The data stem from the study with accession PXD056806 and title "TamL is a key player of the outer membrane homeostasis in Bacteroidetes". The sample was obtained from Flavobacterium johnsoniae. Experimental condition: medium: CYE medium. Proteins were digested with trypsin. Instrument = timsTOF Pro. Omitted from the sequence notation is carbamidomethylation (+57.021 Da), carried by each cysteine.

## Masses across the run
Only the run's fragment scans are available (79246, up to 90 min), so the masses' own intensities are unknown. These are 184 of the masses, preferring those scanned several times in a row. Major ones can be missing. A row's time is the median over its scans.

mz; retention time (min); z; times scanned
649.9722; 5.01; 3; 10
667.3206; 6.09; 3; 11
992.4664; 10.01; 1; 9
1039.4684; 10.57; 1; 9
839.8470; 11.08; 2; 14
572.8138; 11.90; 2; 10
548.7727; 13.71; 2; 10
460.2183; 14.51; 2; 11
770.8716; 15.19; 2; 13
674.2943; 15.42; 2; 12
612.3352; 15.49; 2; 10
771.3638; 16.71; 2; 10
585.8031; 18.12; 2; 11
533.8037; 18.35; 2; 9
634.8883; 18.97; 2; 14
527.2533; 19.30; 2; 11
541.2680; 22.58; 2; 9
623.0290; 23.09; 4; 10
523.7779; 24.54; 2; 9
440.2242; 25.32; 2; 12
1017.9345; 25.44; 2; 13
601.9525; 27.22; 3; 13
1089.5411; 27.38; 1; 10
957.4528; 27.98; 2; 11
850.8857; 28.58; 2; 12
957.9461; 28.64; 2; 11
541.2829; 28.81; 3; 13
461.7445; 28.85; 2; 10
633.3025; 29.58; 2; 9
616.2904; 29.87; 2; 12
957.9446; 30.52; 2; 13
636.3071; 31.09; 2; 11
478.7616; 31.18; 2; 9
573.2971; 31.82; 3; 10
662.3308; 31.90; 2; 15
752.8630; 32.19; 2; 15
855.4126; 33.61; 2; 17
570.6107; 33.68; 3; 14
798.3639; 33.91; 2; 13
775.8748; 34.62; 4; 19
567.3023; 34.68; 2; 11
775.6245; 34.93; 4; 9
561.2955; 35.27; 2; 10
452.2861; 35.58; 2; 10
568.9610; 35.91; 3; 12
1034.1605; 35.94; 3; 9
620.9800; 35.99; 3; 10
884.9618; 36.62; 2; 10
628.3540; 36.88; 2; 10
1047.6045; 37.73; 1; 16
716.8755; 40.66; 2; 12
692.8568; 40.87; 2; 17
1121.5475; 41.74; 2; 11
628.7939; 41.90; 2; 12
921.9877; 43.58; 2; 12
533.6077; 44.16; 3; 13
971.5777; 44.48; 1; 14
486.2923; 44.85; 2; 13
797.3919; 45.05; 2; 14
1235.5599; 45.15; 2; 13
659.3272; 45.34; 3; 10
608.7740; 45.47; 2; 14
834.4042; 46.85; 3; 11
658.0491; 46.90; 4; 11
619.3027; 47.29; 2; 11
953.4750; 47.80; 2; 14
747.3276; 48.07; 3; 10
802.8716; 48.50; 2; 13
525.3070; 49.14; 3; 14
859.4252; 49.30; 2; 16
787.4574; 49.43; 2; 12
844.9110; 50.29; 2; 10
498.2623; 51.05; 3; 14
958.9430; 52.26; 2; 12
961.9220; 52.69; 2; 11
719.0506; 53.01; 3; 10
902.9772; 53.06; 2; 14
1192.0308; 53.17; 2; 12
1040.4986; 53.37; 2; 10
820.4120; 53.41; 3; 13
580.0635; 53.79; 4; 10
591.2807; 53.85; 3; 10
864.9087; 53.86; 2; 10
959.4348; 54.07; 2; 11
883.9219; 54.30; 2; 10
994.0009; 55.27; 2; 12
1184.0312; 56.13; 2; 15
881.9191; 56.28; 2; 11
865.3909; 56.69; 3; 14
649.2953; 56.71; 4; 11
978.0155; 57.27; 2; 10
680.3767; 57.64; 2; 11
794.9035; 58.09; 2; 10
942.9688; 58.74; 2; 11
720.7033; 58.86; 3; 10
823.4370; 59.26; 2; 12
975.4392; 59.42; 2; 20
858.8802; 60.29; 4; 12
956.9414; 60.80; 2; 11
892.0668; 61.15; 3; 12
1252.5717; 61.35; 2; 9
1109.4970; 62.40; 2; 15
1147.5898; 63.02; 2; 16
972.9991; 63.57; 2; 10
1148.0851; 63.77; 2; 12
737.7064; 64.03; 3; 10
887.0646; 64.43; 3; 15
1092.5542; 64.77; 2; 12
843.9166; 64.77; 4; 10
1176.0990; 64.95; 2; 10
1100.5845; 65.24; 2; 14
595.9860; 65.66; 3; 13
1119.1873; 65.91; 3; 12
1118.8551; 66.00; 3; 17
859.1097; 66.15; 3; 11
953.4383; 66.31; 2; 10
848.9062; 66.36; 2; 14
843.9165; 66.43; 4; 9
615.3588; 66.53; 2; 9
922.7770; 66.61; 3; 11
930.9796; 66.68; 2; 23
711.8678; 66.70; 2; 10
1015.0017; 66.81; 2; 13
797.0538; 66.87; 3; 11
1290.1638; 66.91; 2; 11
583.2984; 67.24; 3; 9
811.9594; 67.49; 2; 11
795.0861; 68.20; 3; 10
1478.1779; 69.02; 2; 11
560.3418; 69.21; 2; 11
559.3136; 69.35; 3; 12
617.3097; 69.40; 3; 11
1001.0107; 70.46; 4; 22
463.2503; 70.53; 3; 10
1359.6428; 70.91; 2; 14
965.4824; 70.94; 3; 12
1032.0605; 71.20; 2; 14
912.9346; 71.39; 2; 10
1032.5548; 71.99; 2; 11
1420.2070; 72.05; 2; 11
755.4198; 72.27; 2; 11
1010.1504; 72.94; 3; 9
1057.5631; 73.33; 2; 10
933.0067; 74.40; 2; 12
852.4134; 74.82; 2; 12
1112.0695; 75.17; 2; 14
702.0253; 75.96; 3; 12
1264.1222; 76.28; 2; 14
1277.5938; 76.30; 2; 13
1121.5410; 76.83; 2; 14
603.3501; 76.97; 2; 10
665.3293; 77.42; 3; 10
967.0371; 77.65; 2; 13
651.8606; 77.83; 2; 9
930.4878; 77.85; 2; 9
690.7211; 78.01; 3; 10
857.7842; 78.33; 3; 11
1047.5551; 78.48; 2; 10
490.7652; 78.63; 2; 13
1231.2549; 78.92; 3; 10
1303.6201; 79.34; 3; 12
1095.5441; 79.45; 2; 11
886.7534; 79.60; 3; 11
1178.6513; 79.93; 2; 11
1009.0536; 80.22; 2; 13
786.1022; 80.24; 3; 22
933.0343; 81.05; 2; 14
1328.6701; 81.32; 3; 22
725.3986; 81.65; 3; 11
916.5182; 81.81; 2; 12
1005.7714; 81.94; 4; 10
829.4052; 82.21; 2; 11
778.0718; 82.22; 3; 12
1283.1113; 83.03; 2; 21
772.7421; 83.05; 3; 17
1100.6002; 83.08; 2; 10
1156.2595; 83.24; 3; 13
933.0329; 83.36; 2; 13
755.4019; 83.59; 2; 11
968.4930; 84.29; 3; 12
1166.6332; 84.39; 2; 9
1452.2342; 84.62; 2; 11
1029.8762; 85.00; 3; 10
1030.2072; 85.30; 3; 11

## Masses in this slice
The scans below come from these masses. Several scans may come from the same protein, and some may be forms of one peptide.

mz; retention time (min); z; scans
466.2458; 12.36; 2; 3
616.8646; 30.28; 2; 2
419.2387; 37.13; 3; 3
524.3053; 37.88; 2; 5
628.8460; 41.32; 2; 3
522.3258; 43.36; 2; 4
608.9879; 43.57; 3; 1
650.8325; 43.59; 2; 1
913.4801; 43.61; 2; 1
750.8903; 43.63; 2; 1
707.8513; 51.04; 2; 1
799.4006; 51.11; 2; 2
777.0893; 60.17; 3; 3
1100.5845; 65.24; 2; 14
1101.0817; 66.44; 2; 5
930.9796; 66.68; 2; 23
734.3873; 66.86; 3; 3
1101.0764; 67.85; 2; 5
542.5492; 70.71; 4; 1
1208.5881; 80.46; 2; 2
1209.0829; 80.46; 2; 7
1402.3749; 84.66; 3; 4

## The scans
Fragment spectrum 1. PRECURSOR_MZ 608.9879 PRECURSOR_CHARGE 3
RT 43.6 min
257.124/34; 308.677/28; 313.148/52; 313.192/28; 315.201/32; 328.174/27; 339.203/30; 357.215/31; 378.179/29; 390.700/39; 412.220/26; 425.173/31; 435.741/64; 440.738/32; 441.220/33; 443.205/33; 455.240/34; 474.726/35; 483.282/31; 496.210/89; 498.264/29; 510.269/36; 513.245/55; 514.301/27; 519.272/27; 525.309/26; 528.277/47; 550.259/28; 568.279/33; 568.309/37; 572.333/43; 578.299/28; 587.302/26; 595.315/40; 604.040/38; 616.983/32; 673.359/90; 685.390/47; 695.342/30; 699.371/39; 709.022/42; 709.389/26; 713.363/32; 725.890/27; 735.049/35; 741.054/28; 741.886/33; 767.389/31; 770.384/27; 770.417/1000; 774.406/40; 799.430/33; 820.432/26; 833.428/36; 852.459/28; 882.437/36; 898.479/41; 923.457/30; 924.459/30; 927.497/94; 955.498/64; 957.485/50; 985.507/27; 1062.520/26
Peak identities: 308.677 = y6^2, 673.359 = y7, 770.417 = y8, 898.479 = y9, 955.498 = y10, 741.886 = y16^2, 685.390 = b8, 799.430 = b9, 927.497 = b11, 328.174 = y7-H2O^2, 440.738 = y9-H2O^2, 441.220 = y9-NH3^2, 412.220 = b5-H2O, 525.309 = b6-H2O, 852.459 = b10-H2O, 257.124 = int(AAN), 357.215 = int(GVSI)
Proposed sequence: VSGVSIAANAGQPGSAST[Dehydrated]IR [0.15] or VSGVSIAANAGQPGSAS[Dehydrated]TIR [0.10] or VSGVSIAANAGQPGS[Dehydrated]ASTIR [0.10] or none of these [0.65]
From: TonB-linked outer membrane protein, SusC/RagA family (SAMN05444388_101374, A0A1M5GE35), if the peptide is right

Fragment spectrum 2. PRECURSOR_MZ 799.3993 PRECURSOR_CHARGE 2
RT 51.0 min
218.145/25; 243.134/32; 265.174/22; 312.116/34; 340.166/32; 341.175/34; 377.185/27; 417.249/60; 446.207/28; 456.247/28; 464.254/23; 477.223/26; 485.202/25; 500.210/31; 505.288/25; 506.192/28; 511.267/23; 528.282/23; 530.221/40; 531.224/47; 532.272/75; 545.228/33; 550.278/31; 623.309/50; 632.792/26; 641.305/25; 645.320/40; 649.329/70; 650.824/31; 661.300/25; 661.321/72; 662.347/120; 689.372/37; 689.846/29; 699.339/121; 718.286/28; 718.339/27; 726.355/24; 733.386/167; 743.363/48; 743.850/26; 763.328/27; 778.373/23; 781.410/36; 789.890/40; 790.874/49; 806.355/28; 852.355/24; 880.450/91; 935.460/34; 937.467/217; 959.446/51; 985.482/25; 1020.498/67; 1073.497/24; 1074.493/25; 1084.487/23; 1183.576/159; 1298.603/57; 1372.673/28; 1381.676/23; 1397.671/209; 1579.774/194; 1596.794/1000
Peak identities: 417.249 = y4, 662.347 = y7, 733.386 = y8, 880.450 = y9, 937.467 = y10, 1298.603 = y13, 1397.671 = y14, 699.339 = y14^2, 661.321 = b6, 718.339 = b7, 645.320 = y7-NH3, 1183.576 = y12-H2O, 790.874 = precursor-NH3^2, 377.185 = int(TGFA)
Proposed sequence: ISVN[Ammonia-loss]YTGFAGTSQAAK [0.40] or none of these [0.60]
From: TonB-linked outer membrane protein, SusC/RagA family (SAMN05444388_101374, A0A1M5GE35), if the peptide is right

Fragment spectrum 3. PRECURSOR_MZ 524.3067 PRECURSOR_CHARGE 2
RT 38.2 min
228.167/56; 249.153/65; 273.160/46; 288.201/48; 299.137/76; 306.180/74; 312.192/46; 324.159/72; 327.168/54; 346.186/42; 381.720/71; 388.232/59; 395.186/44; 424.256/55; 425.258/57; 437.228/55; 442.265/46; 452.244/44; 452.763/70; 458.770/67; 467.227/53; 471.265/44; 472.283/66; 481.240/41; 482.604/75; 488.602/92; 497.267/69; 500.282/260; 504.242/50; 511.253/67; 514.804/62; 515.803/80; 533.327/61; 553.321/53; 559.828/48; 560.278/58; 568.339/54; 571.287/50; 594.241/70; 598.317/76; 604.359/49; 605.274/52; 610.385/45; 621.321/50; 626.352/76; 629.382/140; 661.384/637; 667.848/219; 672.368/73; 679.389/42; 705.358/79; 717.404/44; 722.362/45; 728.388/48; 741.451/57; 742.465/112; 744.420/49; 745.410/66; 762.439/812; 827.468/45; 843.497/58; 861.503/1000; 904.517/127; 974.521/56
Peak identities: 533.327 = y5, 604.359 = y6, 661.384 = y7, 762.439 = y8, 381.720 = y8^2, 861.503 = y9, 744.420 = y8-H2O, 745.410 = y8-NH3, 843.497 = y9-H2O, 472.283 = y10-NH3^2, 497.267 = b6-H2O
Proposed sequence: SVVTGAISSVK [0.99]
From: TonB-linked outer membrane protein, SusC/RagA family (SAMN05444388_101374, A0A1M5GE35)

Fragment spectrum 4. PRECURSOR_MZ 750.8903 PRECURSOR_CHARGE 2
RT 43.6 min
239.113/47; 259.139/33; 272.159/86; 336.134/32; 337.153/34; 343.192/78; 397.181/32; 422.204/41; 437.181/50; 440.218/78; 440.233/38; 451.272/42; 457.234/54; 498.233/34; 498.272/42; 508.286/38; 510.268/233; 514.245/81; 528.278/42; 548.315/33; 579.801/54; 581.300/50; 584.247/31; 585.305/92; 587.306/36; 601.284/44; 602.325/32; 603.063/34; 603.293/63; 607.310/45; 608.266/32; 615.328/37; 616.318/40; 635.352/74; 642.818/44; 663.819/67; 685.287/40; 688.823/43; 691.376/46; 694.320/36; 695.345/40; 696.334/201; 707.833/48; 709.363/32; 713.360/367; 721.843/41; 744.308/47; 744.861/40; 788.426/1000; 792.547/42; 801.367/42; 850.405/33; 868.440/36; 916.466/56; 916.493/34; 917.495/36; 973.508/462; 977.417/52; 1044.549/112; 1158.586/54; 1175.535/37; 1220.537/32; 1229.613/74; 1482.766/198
Peak identities: 691.376 = y7, 788.426 = y8, 916.493 = y9, 973.508 = y10, 1044.549 = y11, 1158.586 = y12, 579.801 = y12^2, 1229.613 = y13, 272.159 = b3, 343.192 = b4, 457.234 = b5, 528.278 = b6, 585.305 = b7, 713.360 = b8, 440.218 = b5-NH3, 510.268 = b6-H2O, 695.345 = b8-H2O, 696.334 = b8-NH3, 850.405 = b10-NH3, 917.495 = y9 M+1
Proposed sequence: SIAANAGQPGSASTIR [0.90]
From: TonB-linked outer membrane protein, SusC/RagA family (SAMN05444388_101374, A0A1M5GE35)

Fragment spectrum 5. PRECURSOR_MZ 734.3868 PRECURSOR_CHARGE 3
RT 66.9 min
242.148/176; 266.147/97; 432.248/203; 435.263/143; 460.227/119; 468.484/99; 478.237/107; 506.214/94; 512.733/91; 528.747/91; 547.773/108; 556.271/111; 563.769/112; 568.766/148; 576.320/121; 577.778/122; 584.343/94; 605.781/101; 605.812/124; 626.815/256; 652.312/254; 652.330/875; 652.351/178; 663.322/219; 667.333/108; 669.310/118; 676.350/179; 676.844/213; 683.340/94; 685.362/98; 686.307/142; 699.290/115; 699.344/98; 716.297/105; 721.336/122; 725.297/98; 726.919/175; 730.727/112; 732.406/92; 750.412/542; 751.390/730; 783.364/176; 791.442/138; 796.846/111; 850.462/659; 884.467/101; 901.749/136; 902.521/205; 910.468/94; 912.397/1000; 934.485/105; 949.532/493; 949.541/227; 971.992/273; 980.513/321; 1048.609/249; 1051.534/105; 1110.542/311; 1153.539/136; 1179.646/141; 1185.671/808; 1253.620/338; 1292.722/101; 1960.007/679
Peak identities: 432.248 = y4, 652.330 = y6, 751.390 = y7, 850.462 = y8, 949.532 = y9, 1048.609 = y10, 1960.007 = y18, 980.513 = y18^2, 242.148 = b2, 683.340 = b6, 910.468 = b8, 1153.539 = b10, 971.992 = y18-NH3^2
Proposed sequence: LQPESQNLNEVVVVGYGVQ[Deamidated]K [0.85] or none of these [0.15]
From: TonB-linked outer membrane protein, SusC/RagA family (SAMN05444388_101374, A0A1M5GE35)

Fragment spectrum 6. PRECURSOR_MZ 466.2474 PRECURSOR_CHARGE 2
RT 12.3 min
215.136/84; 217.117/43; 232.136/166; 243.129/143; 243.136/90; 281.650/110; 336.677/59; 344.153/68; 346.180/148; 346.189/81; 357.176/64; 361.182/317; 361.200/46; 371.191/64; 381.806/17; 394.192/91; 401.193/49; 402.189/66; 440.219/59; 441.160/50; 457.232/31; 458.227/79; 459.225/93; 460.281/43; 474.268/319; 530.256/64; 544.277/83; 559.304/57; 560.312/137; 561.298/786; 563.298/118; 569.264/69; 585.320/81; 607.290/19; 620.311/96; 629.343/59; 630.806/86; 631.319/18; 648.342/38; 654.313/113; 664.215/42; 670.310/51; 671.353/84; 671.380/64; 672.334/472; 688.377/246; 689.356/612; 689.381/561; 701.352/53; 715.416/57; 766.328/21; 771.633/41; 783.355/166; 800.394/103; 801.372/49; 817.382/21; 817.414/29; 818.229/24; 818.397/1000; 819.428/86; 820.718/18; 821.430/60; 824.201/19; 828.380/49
Peak identities: 232.136 = y2, 361.182 = y3, 474.268 = y4, 561.298 = y5, 689.356 = y6, 818.397 = y7, 243.136 = b2, 371.191 = b3, 458.227 = b4, 344.153 = y3-NH3, 544.277 = y5-NH3, 671.353 = y6-H2O, 672.334 = y6-NH3, 800.394 = y7-H2O, 801.372 = y7-NH3, 401.193 = y7-NH3^2, 440.219 = b4-H2O, 215.136 = a2, 457.232 = precursor-H2O^2
Proposed sequence: IEQSLQ[Deamidated]GR [0.99]
From: TonB-linked outer membrane protein, SusC/RagA family (SAMN05444388_101374, A0A1M5GE35)

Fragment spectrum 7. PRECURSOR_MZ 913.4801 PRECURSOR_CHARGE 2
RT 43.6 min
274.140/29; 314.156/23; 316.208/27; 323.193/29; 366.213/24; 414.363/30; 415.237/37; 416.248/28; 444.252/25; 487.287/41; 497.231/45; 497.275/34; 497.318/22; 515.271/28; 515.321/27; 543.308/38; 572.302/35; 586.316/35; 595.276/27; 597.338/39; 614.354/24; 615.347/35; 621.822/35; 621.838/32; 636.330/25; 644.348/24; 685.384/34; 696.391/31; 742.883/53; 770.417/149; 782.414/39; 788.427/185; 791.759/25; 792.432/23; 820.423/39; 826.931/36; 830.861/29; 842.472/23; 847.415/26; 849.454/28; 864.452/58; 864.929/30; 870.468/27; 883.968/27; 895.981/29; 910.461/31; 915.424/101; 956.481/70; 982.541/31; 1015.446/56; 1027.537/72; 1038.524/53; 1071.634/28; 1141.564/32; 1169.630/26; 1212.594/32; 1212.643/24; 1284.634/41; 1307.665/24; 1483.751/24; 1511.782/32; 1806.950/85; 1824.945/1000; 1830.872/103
Peak identities: 788.427 = y8, 956.481 = y10, 1141.564 = y12, 1212.594 = y13, 1483.751 = y16, 820.423 = y18^2, 543.308 = b6, 614.354 = b7, 685.384 = b8, 870.468 = b10, 1038.524 = b12, 770.417 = y8-H2O, 782.414 = b9-NH3, 910.461 = b11-NH3, 515.321 = a6, 842.472 = a10
Proposed sequence: VSGVSIAANAGQ[Ammonia-loss]PGSASTIR [0.35] or none of these [0.65]
From: TonB-linked outer membrane protein, SusC/RagA family (SAMN05444388_101374, A0A1M5GE35), if the peptide is right

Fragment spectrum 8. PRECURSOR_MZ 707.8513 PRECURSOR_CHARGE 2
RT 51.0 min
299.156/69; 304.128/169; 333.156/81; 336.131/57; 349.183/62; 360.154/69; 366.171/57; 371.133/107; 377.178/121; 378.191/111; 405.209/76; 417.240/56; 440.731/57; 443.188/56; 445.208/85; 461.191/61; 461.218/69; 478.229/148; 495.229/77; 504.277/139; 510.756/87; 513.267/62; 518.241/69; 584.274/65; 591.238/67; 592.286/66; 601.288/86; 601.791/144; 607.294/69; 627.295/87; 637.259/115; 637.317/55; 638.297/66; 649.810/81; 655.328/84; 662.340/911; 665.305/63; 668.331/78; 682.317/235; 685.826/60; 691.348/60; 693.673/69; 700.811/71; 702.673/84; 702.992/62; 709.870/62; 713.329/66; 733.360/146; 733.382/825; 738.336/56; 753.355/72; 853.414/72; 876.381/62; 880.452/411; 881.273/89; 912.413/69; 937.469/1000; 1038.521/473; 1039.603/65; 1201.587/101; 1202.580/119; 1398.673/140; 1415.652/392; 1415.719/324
Peak identities: 417.240 = y4, 504.277 = y5, 662.340 = y7, 733.382 = y8, 880.452 = y9, 440.731 = y9^2, 937.469 = y10, 1038.521 = y11, 1201.587 = y12, 601.288 = y12^2, 377.178 = b3, 478.229 = b4, 682.317 = b6, 753.355 = b7, 510.756 = y11-H2O^2, 592.286 = y12-H2O^2, 649.810 = y13-NH3^2, 360.154 = b3-NH3, 349.183 = a3, 333.156 = int(GFAG)
Proposed sequence: VNYTGFAGTSQAAK [0.99]
From: TonB-linked outer membrane protein, SusC/RagA family (SAMN05444388_101374, A0A1M5GE35)

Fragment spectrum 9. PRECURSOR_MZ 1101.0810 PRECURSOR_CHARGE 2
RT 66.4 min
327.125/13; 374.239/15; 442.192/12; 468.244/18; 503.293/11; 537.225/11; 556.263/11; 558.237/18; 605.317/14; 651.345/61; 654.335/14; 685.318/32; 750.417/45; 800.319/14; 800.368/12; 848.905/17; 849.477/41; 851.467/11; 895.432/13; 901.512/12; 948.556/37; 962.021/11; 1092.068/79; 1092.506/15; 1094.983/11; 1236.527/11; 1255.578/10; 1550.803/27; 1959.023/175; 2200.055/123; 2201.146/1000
Peak identities: 374.239 = y3, 651.345 = y6, 750.417 = y7, 849.477 = y8, 948.556 = y9, 1959.023 = y18, 468.244 = b4, 1092.068 = precursor-NH3^2, 442.192 = int(QPES)
Proposed sequence: LQPESQNLNEVVVVGYGVQK with an M+1 precursor [0.55] or LQ[Deamidated]PESQNLNEVVVVGYGVQK [0.30] or none of these [0.15]
From: TonB-linked outer membrane protein, SusC/RagA family (SAMN05444388_101374, A0A1M5GE35)

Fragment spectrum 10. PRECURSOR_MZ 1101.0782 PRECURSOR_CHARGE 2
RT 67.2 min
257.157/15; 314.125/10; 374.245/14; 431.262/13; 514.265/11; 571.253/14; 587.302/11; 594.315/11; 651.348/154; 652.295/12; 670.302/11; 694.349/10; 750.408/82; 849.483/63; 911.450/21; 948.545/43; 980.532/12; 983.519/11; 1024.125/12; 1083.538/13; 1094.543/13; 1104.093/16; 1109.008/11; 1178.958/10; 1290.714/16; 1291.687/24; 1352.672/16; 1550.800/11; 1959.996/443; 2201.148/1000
Peak identities: 374.245 = y3, 431.262 = y4, 594.315 = y5, 651.348 = y6, 750.408 = y7, 849.483 = y8, 948.545 = y9, 1290.714 = y12, 1959.996 = y18, 911.450 = b8, 1352.672 = b12, 1550.800 = b14, 2201.148 = precursor, 670.302 = int(PESQ[Deamidated]NL)
Proposed sequence: LQPESQ[Deamidated]NLNEVVVVGYGVQK [0.40] or LQPESQN[Deamidated]LNEVVVVGYGVQK [0.40] or LQPESQNLN[Deamidated]EVVVVGYGVQK [0.10] or none of these [0.10]
From: TonB-linked outer membrane protein, SusC/RagA family (SAMN05444388_101374, A0A1M5GE35)

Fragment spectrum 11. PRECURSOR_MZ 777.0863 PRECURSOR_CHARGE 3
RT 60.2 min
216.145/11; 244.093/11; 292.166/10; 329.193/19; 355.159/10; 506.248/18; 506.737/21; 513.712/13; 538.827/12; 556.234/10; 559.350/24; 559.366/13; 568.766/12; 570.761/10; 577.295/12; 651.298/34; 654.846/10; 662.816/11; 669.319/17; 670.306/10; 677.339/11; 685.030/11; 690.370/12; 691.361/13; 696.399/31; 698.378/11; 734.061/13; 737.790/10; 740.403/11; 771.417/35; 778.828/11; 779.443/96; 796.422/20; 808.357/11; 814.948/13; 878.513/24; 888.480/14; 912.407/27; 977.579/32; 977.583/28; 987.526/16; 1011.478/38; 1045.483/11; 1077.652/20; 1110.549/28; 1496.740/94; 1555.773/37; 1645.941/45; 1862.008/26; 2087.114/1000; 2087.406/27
Peak identities: 559.350 = y5, 779.443 = y7, 878.513 = y8, 977.579 = y9, 538.827 = y10^2, 1645.941 = y15, 2087.114 = y19, 814.948 = y15-NH3^2, 244.093 = int(NE), 355.159 = int(QPE), 556.234 = int(PESQN), 669.319 = int(PESQNL)
Proposed sequence: LQPESQNLNEVVVVGYGVQKK with an M+1 precursor [0.35] or LQPESQ[Deamidated]NLNEVVVVGYGVQKK [0.20] or LQ[Deamidated]PESQNLNEVVVVGYGVQKK [0.15] or LQPESQNLN[Deamidated]EVVVVGYGVQKK [0.05] or none of these [0.25]
From: TonB-linked outer membrane protein, SusC/RagA family (SAMN05444388_101374, A0A1M5GE35), if the peptide is right

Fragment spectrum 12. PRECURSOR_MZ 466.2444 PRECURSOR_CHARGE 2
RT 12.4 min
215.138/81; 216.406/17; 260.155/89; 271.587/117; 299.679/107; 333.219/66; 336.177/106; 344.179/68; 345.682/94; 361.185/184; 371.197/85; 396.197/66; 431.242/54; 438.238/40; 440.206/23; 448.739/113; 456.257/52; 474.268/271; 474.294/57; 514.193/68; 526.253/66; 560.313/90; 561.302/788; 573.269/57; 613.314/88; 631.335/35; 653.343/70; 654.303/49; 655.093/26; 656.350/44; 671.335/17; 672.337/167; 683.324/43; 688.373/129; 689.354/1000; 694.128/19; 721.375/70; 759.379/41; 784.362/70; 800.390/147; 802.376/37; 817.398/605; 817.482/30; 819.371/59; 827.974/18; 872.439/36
Same precursor as scan 6 and at about the same time. The peaks in common include that scan's b3, y3, y4, y5 and y6.
Peak identities: 361.185 = y3, 474.268 = y4, 561.302 = y5, 689.354 = y6, 371.197 = b3, 456.257 = y4-H2O, 672.337 = y6-NH3, 336.177 = y6-H2O^2, 800.390 = y7-H2O, 683.324 = b6-NH3, 215.138 = a2
Proposed sequence: IEQSLQ[Deamidated]GR [0.95]
From: TonB-linked outer membrane protein, SusC/RagA family (SAMN05444388_101374, A0A1M5GE35)

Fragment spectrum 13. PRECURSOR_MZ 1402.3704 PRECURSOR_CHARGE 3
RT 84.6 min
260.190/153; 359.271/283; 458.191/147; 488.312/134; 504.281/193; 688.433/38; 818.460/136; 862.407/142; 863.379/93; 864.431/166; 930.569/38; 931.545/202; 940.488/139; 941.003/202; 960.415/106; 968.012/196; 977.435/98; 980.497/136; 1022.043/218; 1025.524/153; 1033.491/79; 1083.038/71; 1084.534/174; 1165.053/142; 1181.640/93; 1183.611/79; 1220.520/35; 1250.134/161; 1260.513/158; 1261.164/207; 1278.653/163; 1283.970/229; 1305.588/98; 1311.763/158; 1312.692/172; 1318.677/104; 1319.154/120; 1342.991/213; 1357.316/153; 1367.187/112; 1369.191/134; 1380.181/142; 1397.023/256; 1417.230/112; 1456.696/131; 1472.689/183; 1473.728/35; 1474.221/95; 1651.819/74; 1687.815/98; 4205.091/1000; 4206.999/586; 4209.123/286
Peak identities: -
Proposed sequence: no reliable match

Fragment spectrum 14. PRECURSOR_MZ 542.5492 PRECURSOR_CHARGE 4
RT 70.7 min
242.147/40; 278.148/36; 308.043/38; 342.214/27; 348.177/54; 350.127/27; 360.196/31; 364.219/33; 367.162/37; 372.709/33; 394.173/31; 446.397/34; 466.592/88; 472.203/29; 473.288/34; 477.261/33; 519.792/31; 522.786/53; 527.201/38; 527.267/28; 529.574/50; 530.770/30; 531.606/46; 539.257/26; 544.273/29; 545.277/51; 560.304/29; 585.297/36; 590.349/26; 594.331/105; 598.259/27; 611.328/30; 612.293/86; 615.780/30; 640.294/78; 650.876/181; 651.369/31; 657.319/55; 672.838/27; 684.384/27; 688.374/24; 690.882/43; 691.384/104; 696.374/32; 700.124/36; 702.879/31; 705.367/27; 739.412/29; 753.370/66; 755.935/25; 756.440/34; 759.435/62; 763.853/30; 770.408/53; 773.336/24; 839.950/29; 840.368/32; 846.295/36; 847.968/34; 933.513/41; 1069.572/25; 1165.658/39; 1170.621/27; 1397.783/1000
Peak identities: 360.196 = y3, 473.288 = y4, 560.304 = y5, 688.374 = y6, 594.331 = y10^2, 650.876 = y11^2, 1397.783 = y12, 466.592 = y12^3, 755.935 = y13^2, 657.319 = b6, 770.408 = b7, 847.968 = b15^2, 1069.572 = y9-NH3, 1170.621 = y10-NH3, 690.882 = y12-NH3^2, 640.294 = b6-NH3, 753.370 = b7-NH3, 472.203 = int(DLEN), 756.440 = y13^2 M+1
Proposed sequence: GKDLENLPITRIEQSLQGR [0.90]
From: TonB-linked outer membrane protein, SusC/RagA family (SAMN05444388_101374, A0A1M5GE35)

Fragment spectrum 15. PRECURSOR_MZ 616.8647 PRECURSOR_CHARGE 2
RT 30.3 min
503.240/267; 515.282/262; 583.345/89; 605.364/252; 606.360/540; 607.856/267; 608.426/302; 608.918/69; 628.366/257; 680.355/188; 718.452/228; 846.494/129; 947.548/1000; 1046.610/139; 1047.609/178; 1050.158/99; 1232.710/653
Relative to scan 3, the neutral mass is about 185.12 Da heavier. Moved by the same mass: scan 3's y5 to 718.452 (y7 here), y7 to 846.494 (y9 here), y8 to 947.548 (y10 here), y9 to 1046.610 (y11 here).
Peak identities: 605.364 = y6, 718.452 = y7, 846.494 = y9, 947.548 = y10, 1046.610 = y11, 515.282 = b6, 628.366 = b7, 607.856 = precursor-H2O^2, 1047.609 = y11 M+1
Proposed sequence: SVVTGAISSVKGK [0.90]
From: TonB-linked outer membrane protein, SusC/RagA family (SAMN05444388_101374, A0A1M5GE35)

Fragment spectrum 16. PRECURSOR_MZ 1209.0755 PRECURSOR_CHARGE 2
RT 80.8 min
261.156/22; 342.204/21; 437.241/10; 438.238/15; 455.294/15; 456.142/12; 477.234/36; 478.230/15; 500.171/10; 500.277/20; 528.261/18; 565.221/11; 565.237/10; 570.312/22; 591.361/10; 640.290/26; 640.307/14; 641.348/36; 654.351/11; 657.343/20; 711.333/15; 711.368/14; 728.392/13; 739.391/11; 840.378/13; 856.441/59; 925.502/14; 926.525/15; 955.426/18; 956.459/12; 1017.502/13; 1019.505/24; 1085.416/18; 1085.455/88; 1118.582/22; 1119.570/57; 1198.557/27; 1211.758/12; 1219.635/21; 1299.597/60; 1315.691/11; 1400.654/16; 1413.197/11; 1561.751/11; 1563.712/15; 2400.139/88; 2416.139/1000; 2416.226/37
Peak identities: 261.156 = y3, 477.234 = y5, 640.290 = y6, 711.333 = y7, 840.378 = y8, 1085.455 = y10, 1198.557 = y11, 1299.597 = y12, 1561.751 = y14, 342.204 = b3, 455.294 = b4, 570.312 = b5, 641.348 = b6, 728.392 = b7, 856.441 = b8, 1019.505 = b9, 1118.582 = b10, 1219.635 = b11, 1315.691 = b12-NH3, 478.230 = int(SQYV)
Proposed sequence: IDLLDASQYVTIMNEAYTN[Deamidated]GGK [0.95]
From: TonB-linked outer membrane protein, SusC/RagA family (SAMN05444388_101374, A0A1M5GE35)

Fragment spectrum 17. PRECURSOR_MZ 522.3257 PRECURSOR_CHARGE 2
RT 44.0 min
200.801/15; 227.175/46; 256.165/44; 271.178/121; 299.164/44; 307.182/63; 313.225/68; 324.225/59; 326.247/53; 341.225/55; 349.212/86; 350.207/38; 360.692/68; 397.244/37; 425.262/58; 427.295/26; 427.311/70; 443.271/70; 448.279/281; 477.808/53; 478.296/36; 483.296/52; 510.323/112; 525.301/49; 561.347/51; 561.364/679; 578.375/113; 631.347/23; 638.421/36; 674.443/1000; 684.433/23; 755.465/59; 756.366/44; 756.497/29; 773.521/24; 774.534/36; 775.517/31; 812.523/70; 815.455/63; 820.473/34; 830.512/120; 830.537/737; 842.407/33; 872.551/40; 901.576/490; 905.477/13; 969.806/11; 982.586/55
Peak identities: 349.212 = y3, 448.279 = y4, 561.364 = y5, 674.443 = y6, 773.521 = y7, 830.537 = y8, 901.576 = y9, 483.296 = b6, 756.497 = y7-NH3, 812.523 = y8-H2O, 477.808 = y10-H2O^2, 478.296 = y10-NH3^2, 578.375 = b7-H2O, 227.175 = int(II), 326.247 = int(VII), 427.295 = int(IIVT)
Proposed sequence: AAAGVIIVTTK [0.98]
From: TonB-linked outer membrane protein, SusC/RagA family (SAMN05444388_101374, A0A1M5GE35)

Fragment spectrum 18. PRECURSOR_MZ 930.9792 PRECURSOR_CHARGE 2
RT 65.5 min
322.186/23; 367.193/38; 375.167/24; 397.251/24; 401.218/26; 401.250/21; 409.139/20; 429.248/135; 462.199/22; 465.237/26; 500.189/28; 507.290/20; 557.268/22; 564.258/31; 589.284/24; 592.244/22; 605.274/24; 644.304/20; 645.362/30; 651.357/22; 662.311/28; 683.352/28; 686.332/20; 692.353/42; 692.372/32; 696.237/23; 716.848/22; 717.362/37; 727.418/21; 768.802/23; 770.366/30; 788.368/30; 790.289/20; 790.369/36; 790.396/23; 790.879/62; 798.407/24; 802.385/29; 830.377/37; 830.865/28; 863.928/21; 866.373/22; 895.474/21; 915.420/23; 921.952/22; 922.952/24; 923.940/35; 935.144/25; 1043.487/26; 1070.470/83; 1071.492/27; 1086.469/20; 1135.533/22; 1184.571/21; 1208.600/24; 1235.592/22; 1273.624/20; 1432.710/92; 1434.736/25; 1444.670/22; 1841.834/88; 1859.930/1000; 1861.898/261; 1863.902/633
Peak identities: -
Proposed sequence: no reliable match

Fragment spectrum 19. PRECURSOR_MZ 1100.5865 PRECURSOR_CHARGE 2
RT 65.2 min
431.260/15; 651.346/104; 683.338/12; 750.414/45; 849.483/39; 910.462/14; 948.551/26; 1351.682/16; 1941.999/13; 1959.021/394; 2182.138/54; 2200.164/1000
Relative to scan 5, the neutral mass is about 0.98 Da lighter. Shared peaks include that scan's b6 and b8. Moved by the same mass: that scan's y4 to 431.260, y6 to 651.346, y7 to 750.414, y8 to 849.483, y9 to 948.551.
Peak identities: 431.260 = y4, 651.346 = y6, 750.414 = y7, 849.483 = y8, 948.551 = y9, 1959.021 = y18, 683.338 = b6, 910.462 = b8, 1351.682 = b12, 1941.999 = y18-NH3, 2200.164 = precursor
Proposed sequence: LQPESQNLNEVVVVGYGVQK [0.90]
From: TonB-linked outer membrane protein, SusC/RagA family (SAMN05444388_101374, A0A1M5GE35)

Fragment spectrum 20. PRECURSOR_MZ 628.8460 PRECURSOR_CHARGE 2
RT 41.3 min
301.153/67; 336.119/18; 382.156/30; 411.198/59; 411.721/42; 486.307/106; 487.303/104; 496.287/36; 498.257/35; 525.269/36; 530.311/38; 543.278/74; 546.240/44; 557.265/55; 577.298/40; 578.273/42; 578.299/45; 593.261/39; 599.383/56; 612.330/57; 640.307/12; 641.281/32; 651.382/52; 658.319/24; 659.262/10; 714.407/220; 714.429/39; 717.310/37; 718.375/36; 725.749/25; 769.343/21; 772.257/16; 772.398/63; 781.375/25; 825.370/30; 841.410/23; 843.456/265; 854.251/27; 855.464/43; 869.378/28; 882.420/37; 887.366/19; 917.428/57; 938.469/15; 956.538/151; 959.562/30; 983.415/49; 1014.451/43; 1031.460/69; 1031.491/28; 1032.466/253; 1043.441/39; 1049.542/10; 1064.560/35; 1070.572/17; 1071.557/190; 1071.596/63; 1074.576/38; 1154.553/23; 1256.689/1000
Peak identities: 486.307 = y4, 599.383 = y5, 714.407 = y6, 843.456 = y7, 956.538 = y8, 1071.557 = y9, 301.153 = b3, 543.278 = b5, 525.269 = b5-H2O, 641.281 = b6-NH3, 1064.560 = b10-H2O, 1256.689 = precursor
Proposed sequence: GKDLEN[Deamidated]LPITR [0.99]
From: TonB-linked outer membrane protein, SusC/RagA family (SAMN05444388_101374, A0A1M5GE35)

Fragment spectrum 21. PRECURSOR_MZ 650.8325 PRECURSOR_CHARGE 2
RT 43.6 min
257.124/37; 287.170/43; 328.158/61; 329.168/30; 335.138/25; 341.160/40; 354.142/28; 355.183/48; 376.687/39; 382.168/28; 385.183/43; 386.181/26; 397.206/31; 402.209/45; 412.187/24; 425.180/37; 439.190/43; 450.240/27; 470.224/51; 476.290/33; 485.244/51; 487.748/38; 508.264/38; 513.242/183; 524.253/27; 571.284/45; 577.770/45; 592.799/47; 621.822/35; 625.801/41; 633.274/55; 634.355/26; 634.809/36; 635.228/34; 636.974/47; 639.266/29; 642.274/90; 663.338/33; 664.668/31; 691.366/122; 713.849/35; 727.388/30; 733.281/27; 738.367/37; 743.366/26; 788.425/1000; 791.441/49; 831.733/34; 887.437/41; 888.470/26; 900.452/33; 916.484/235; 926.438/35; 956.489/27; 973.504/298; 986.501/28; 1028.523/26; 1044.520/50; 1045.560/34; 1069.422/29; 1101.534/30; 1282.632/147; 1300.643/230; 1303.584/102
Against scan 4, the neutral mass is about 200.12 Da lighter. The peaks in common include that scan's y8, y9 and y10. Shifted by that mass: scan 4's b5 to 257.124 (b3 here), b6 to 328.158 (b4 here), b7 to 385.183 (b5 here), b8 to 513.242 (b6 here).
Peak identities: 634.355 = y6, 788.425 = y8, 916.484 = y9, 973.504 = y10, 257.124 = b3, 328.158 = b4, 385.183 = b5, 513.242 = b6, 571.284 = y12-NH3^2, 485.244 = a6
Proposed sequence: AANAGQPGSASTIR [0.99]
From: TonB-linked outer membrane protein, SusC/RagA family (SAMN05444388_101374, A0A1M5GE35)

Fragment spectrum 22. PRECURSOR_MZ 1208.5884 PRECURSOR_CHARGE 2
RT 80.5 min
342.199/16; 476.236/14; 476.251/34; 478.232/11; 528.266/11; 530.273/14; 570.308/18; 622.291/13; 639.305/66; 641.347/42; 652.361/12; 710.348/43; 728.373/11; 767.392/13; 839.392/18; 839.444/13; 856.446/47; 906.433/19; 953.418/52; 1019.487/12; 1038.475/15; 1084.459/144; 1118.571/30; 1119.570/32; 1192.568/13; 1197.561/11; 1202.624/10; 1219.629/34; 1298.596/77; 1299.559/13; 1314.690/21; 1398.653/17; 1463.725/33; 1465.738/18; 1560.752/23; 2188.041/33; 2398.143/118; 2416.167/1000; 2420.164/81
Compared with scan 16, the neutral mass is about 0.97 Da lighter. Recurring here: scan 16's b3, b5, b6, b8, b9, b10 and b11. Moved by the same mass: that scan's y5 to 476.251, y6 to 639.305, y7 to 710.348, y8 to 839.392, y10 to 1084.459.
Peak identities: 476.251 = y5, 639.305 = y6, 710.348 = y7, 839.392 = y8, 953.418 = y9, 1084.459 = y10, 1197.561 = y11, 1298.596 = y12, 1560.752 = y14, 2188.041 = y20, 342.199 = b3, 570.308 = b5, 641.347 = b6, 728.373 = b7, 856.446 = b8, 1019.487 = b9, 1118.571 = b10, 1219.629 = b11, 1463.725 = b13, 622.291 = y6-NH3, 1314.690 = b12-H2O, 2416.167 = precursor, 1119.570 = b10 M+1
Proposed sequence: IDLLDASQYVTIMNEAYTNGGK [0.99]
From: TonB-linked outer membrane protein, SusC/RagA family (SAMN05444388_101374, A0A1M5GE35)

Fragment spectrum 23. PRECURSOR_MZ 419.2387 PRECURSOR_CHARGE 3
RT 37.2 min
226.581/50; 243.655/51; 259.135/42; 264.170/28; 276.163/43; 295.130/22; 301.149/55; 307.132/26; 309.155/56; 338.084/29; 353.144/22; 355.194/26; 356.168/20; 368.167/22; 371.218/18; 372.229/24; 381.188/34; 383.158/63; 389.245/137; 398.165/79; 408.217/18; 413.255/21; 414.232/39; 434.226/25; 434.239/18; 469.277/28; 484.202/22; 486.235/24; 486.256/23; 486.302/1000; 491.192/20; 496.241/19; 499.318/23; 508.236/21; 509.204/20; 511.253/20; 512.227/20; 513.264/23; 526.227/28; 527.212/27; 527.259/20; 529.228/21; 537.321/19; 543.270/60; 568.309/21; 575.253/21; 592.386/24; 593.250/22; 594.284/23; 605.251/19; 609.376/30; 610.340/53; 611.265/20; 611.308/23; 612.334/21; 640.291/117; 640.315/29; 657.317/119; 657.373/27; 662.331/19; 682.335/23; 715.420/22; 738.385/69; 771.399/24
Compared with scan 20, this peptide measures about 0.98 Da lighter. Shared peaks include scan 20's b3, b5 and y4.
Peak identities: 276.163 = y2, 389.245 = y3, 486.302 = y4, 243.655 = y4^2, 301.149 = b3, 414.232 = b4, 543.270 = b5, 657.317 = b6, 434.226 = b8^2, 259.135 = y2-NH3, 372.229 = y3-NH3, 469.277 = y4-NH3, 640.291 = b6-NH3, 486.256 = int(KDLE)
Proposed sequence: GKDLENLPITR [0.99]
From: TonB-linked outer membrane protein, SusC/RagA family (SAMN05444388_101374, A0A1M5GE35)

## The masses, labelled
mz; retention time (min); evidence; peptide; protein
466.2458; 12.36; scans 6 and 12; IEQSLQ[Deamidated]GR; TonB-linked outer membrane protein, SusC/RagA family (A0A1M5GE35)
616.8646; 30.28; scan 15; SVVTGAISSVKGK; TonB-linked outer membrane protein, SusC/RagA family (A0A1M5GE35)
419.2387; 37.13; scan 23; GKDLENLPITR; TonB-linked outer membrane protein, SusC/RagA family (A0A1M5GE35)
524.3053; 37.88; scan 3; SVVTGAISSVK; TonB-linked outer membrane protein, SusC/RagA family (A0A1M5GE35)
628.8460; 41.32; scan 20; GKDLEN[Deamidated]LPITR; TonB-linked outer membrane protein, SusC/RagA family (A0A1M5GE35)
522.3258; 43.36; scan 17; AAAGVIIVTTK; TonB-linked outer membrane protein, SusC/RagA family (A0A1M5GE35)
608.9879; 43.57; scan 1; VSGVSIAANAGQPGSAST[Dehydrated]IR (only a guess); TonB-linked outer membrane protein, SusC/RagA family (A0A1M5GE35), if the peptide is right
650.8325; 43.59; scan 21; AANAGQPGSASTIR; TonB-linked outer membrane protein, SusC/RagA family (A0A1M5GE35)
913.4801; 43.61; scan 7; VSGVSIAANAGQ[Ammonia-loss]PGSASTIR (only a guess); TonB-linked outer membrane protein, SusC/RagA family (A0A1M5GE35), if the peptide is right
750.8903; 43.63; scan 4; SIAANAGQPGSASTIR; TonB-linked outer membrane protein, SusC/RagA family (A0A1M5GE35)
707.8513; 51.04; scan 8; VNYTGFAGTSQAAK; TonB-linked outer membrane protein, SusC/RagA family (A0A1M5GE35)
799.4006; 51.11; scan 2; ISVN[Ammonia-loss]YTGFAGTSQAAK (only a guess); TonB-linked outer membrane protein, SusC/RagA family (A0A1M5GE35), if the peptide is right
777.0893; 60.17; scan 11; LQPESQNLNEVVVVGYGVQKK with an M+1 precursor (only a guess); TonB-linked outer membrane protein, SusC/RagA family (A0A1M5GE35), if the peptide is right
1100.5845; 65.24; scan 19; LQPESQNLNEVVVVGYGVQK; TonB-linked outer membrane protein, SusC/RagA family (A0A1M5GE35)
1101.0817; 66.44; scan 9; LQPESQNLNEVVVVGYGVQK with an M+1 precursor (uncertain); TonB-linked outer membrane protein, SusC/RagA family (A0A1M5GE35)
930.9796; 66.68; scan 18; unknown; -
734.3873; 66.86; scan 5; LQPESQNLNEVVVVGYGVQ[Deamidated]K; TonB-linked outer membrane protein, SusC/RagA family (A0A1M5GE35)
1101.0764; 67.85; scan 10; LQPESQ[Deamidated]NLNEVVVVGYGVQK (site uncertain); TonB-linked outer membrane protein, SusC/RagA family (A0A1M5GE35)
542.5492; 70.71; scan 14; GKDLENLPITRIEQSLQGR; TonB-linked outer membrane protein, SusC/RagA family (A0A1M5GE35)
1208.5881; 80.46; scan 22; IDLLDASQYVTIMNEAYTNGGK; TonB-linked outer membrane protein, SusC/RagA family (A0A1M5GE35)
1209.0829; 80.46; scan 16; IDLLDASQYVTIMNEAYTN[Deamidated]GGK; TonB-linked outer membrane protein, SusC/RagA family (A0A1M5GE35)
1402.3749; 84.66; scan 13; unknown; -

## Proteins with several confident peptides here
- Scans 3, 4, 5, 6, 8, 9, 10, 12, 14, 15, 16, 17, 19, 20, 21, 22 and 23: 11 peptides of TonB-linked outer membrane protein, SusC/RagA family (SAMN05444388_101374, A0A1M5GE35). These scans cover residues 95-114, 116-145, 150-165, 218-228, 237-250 and 252-273 of its 1049 residues. Scans 1, 2, 7 and 11 may belong here too.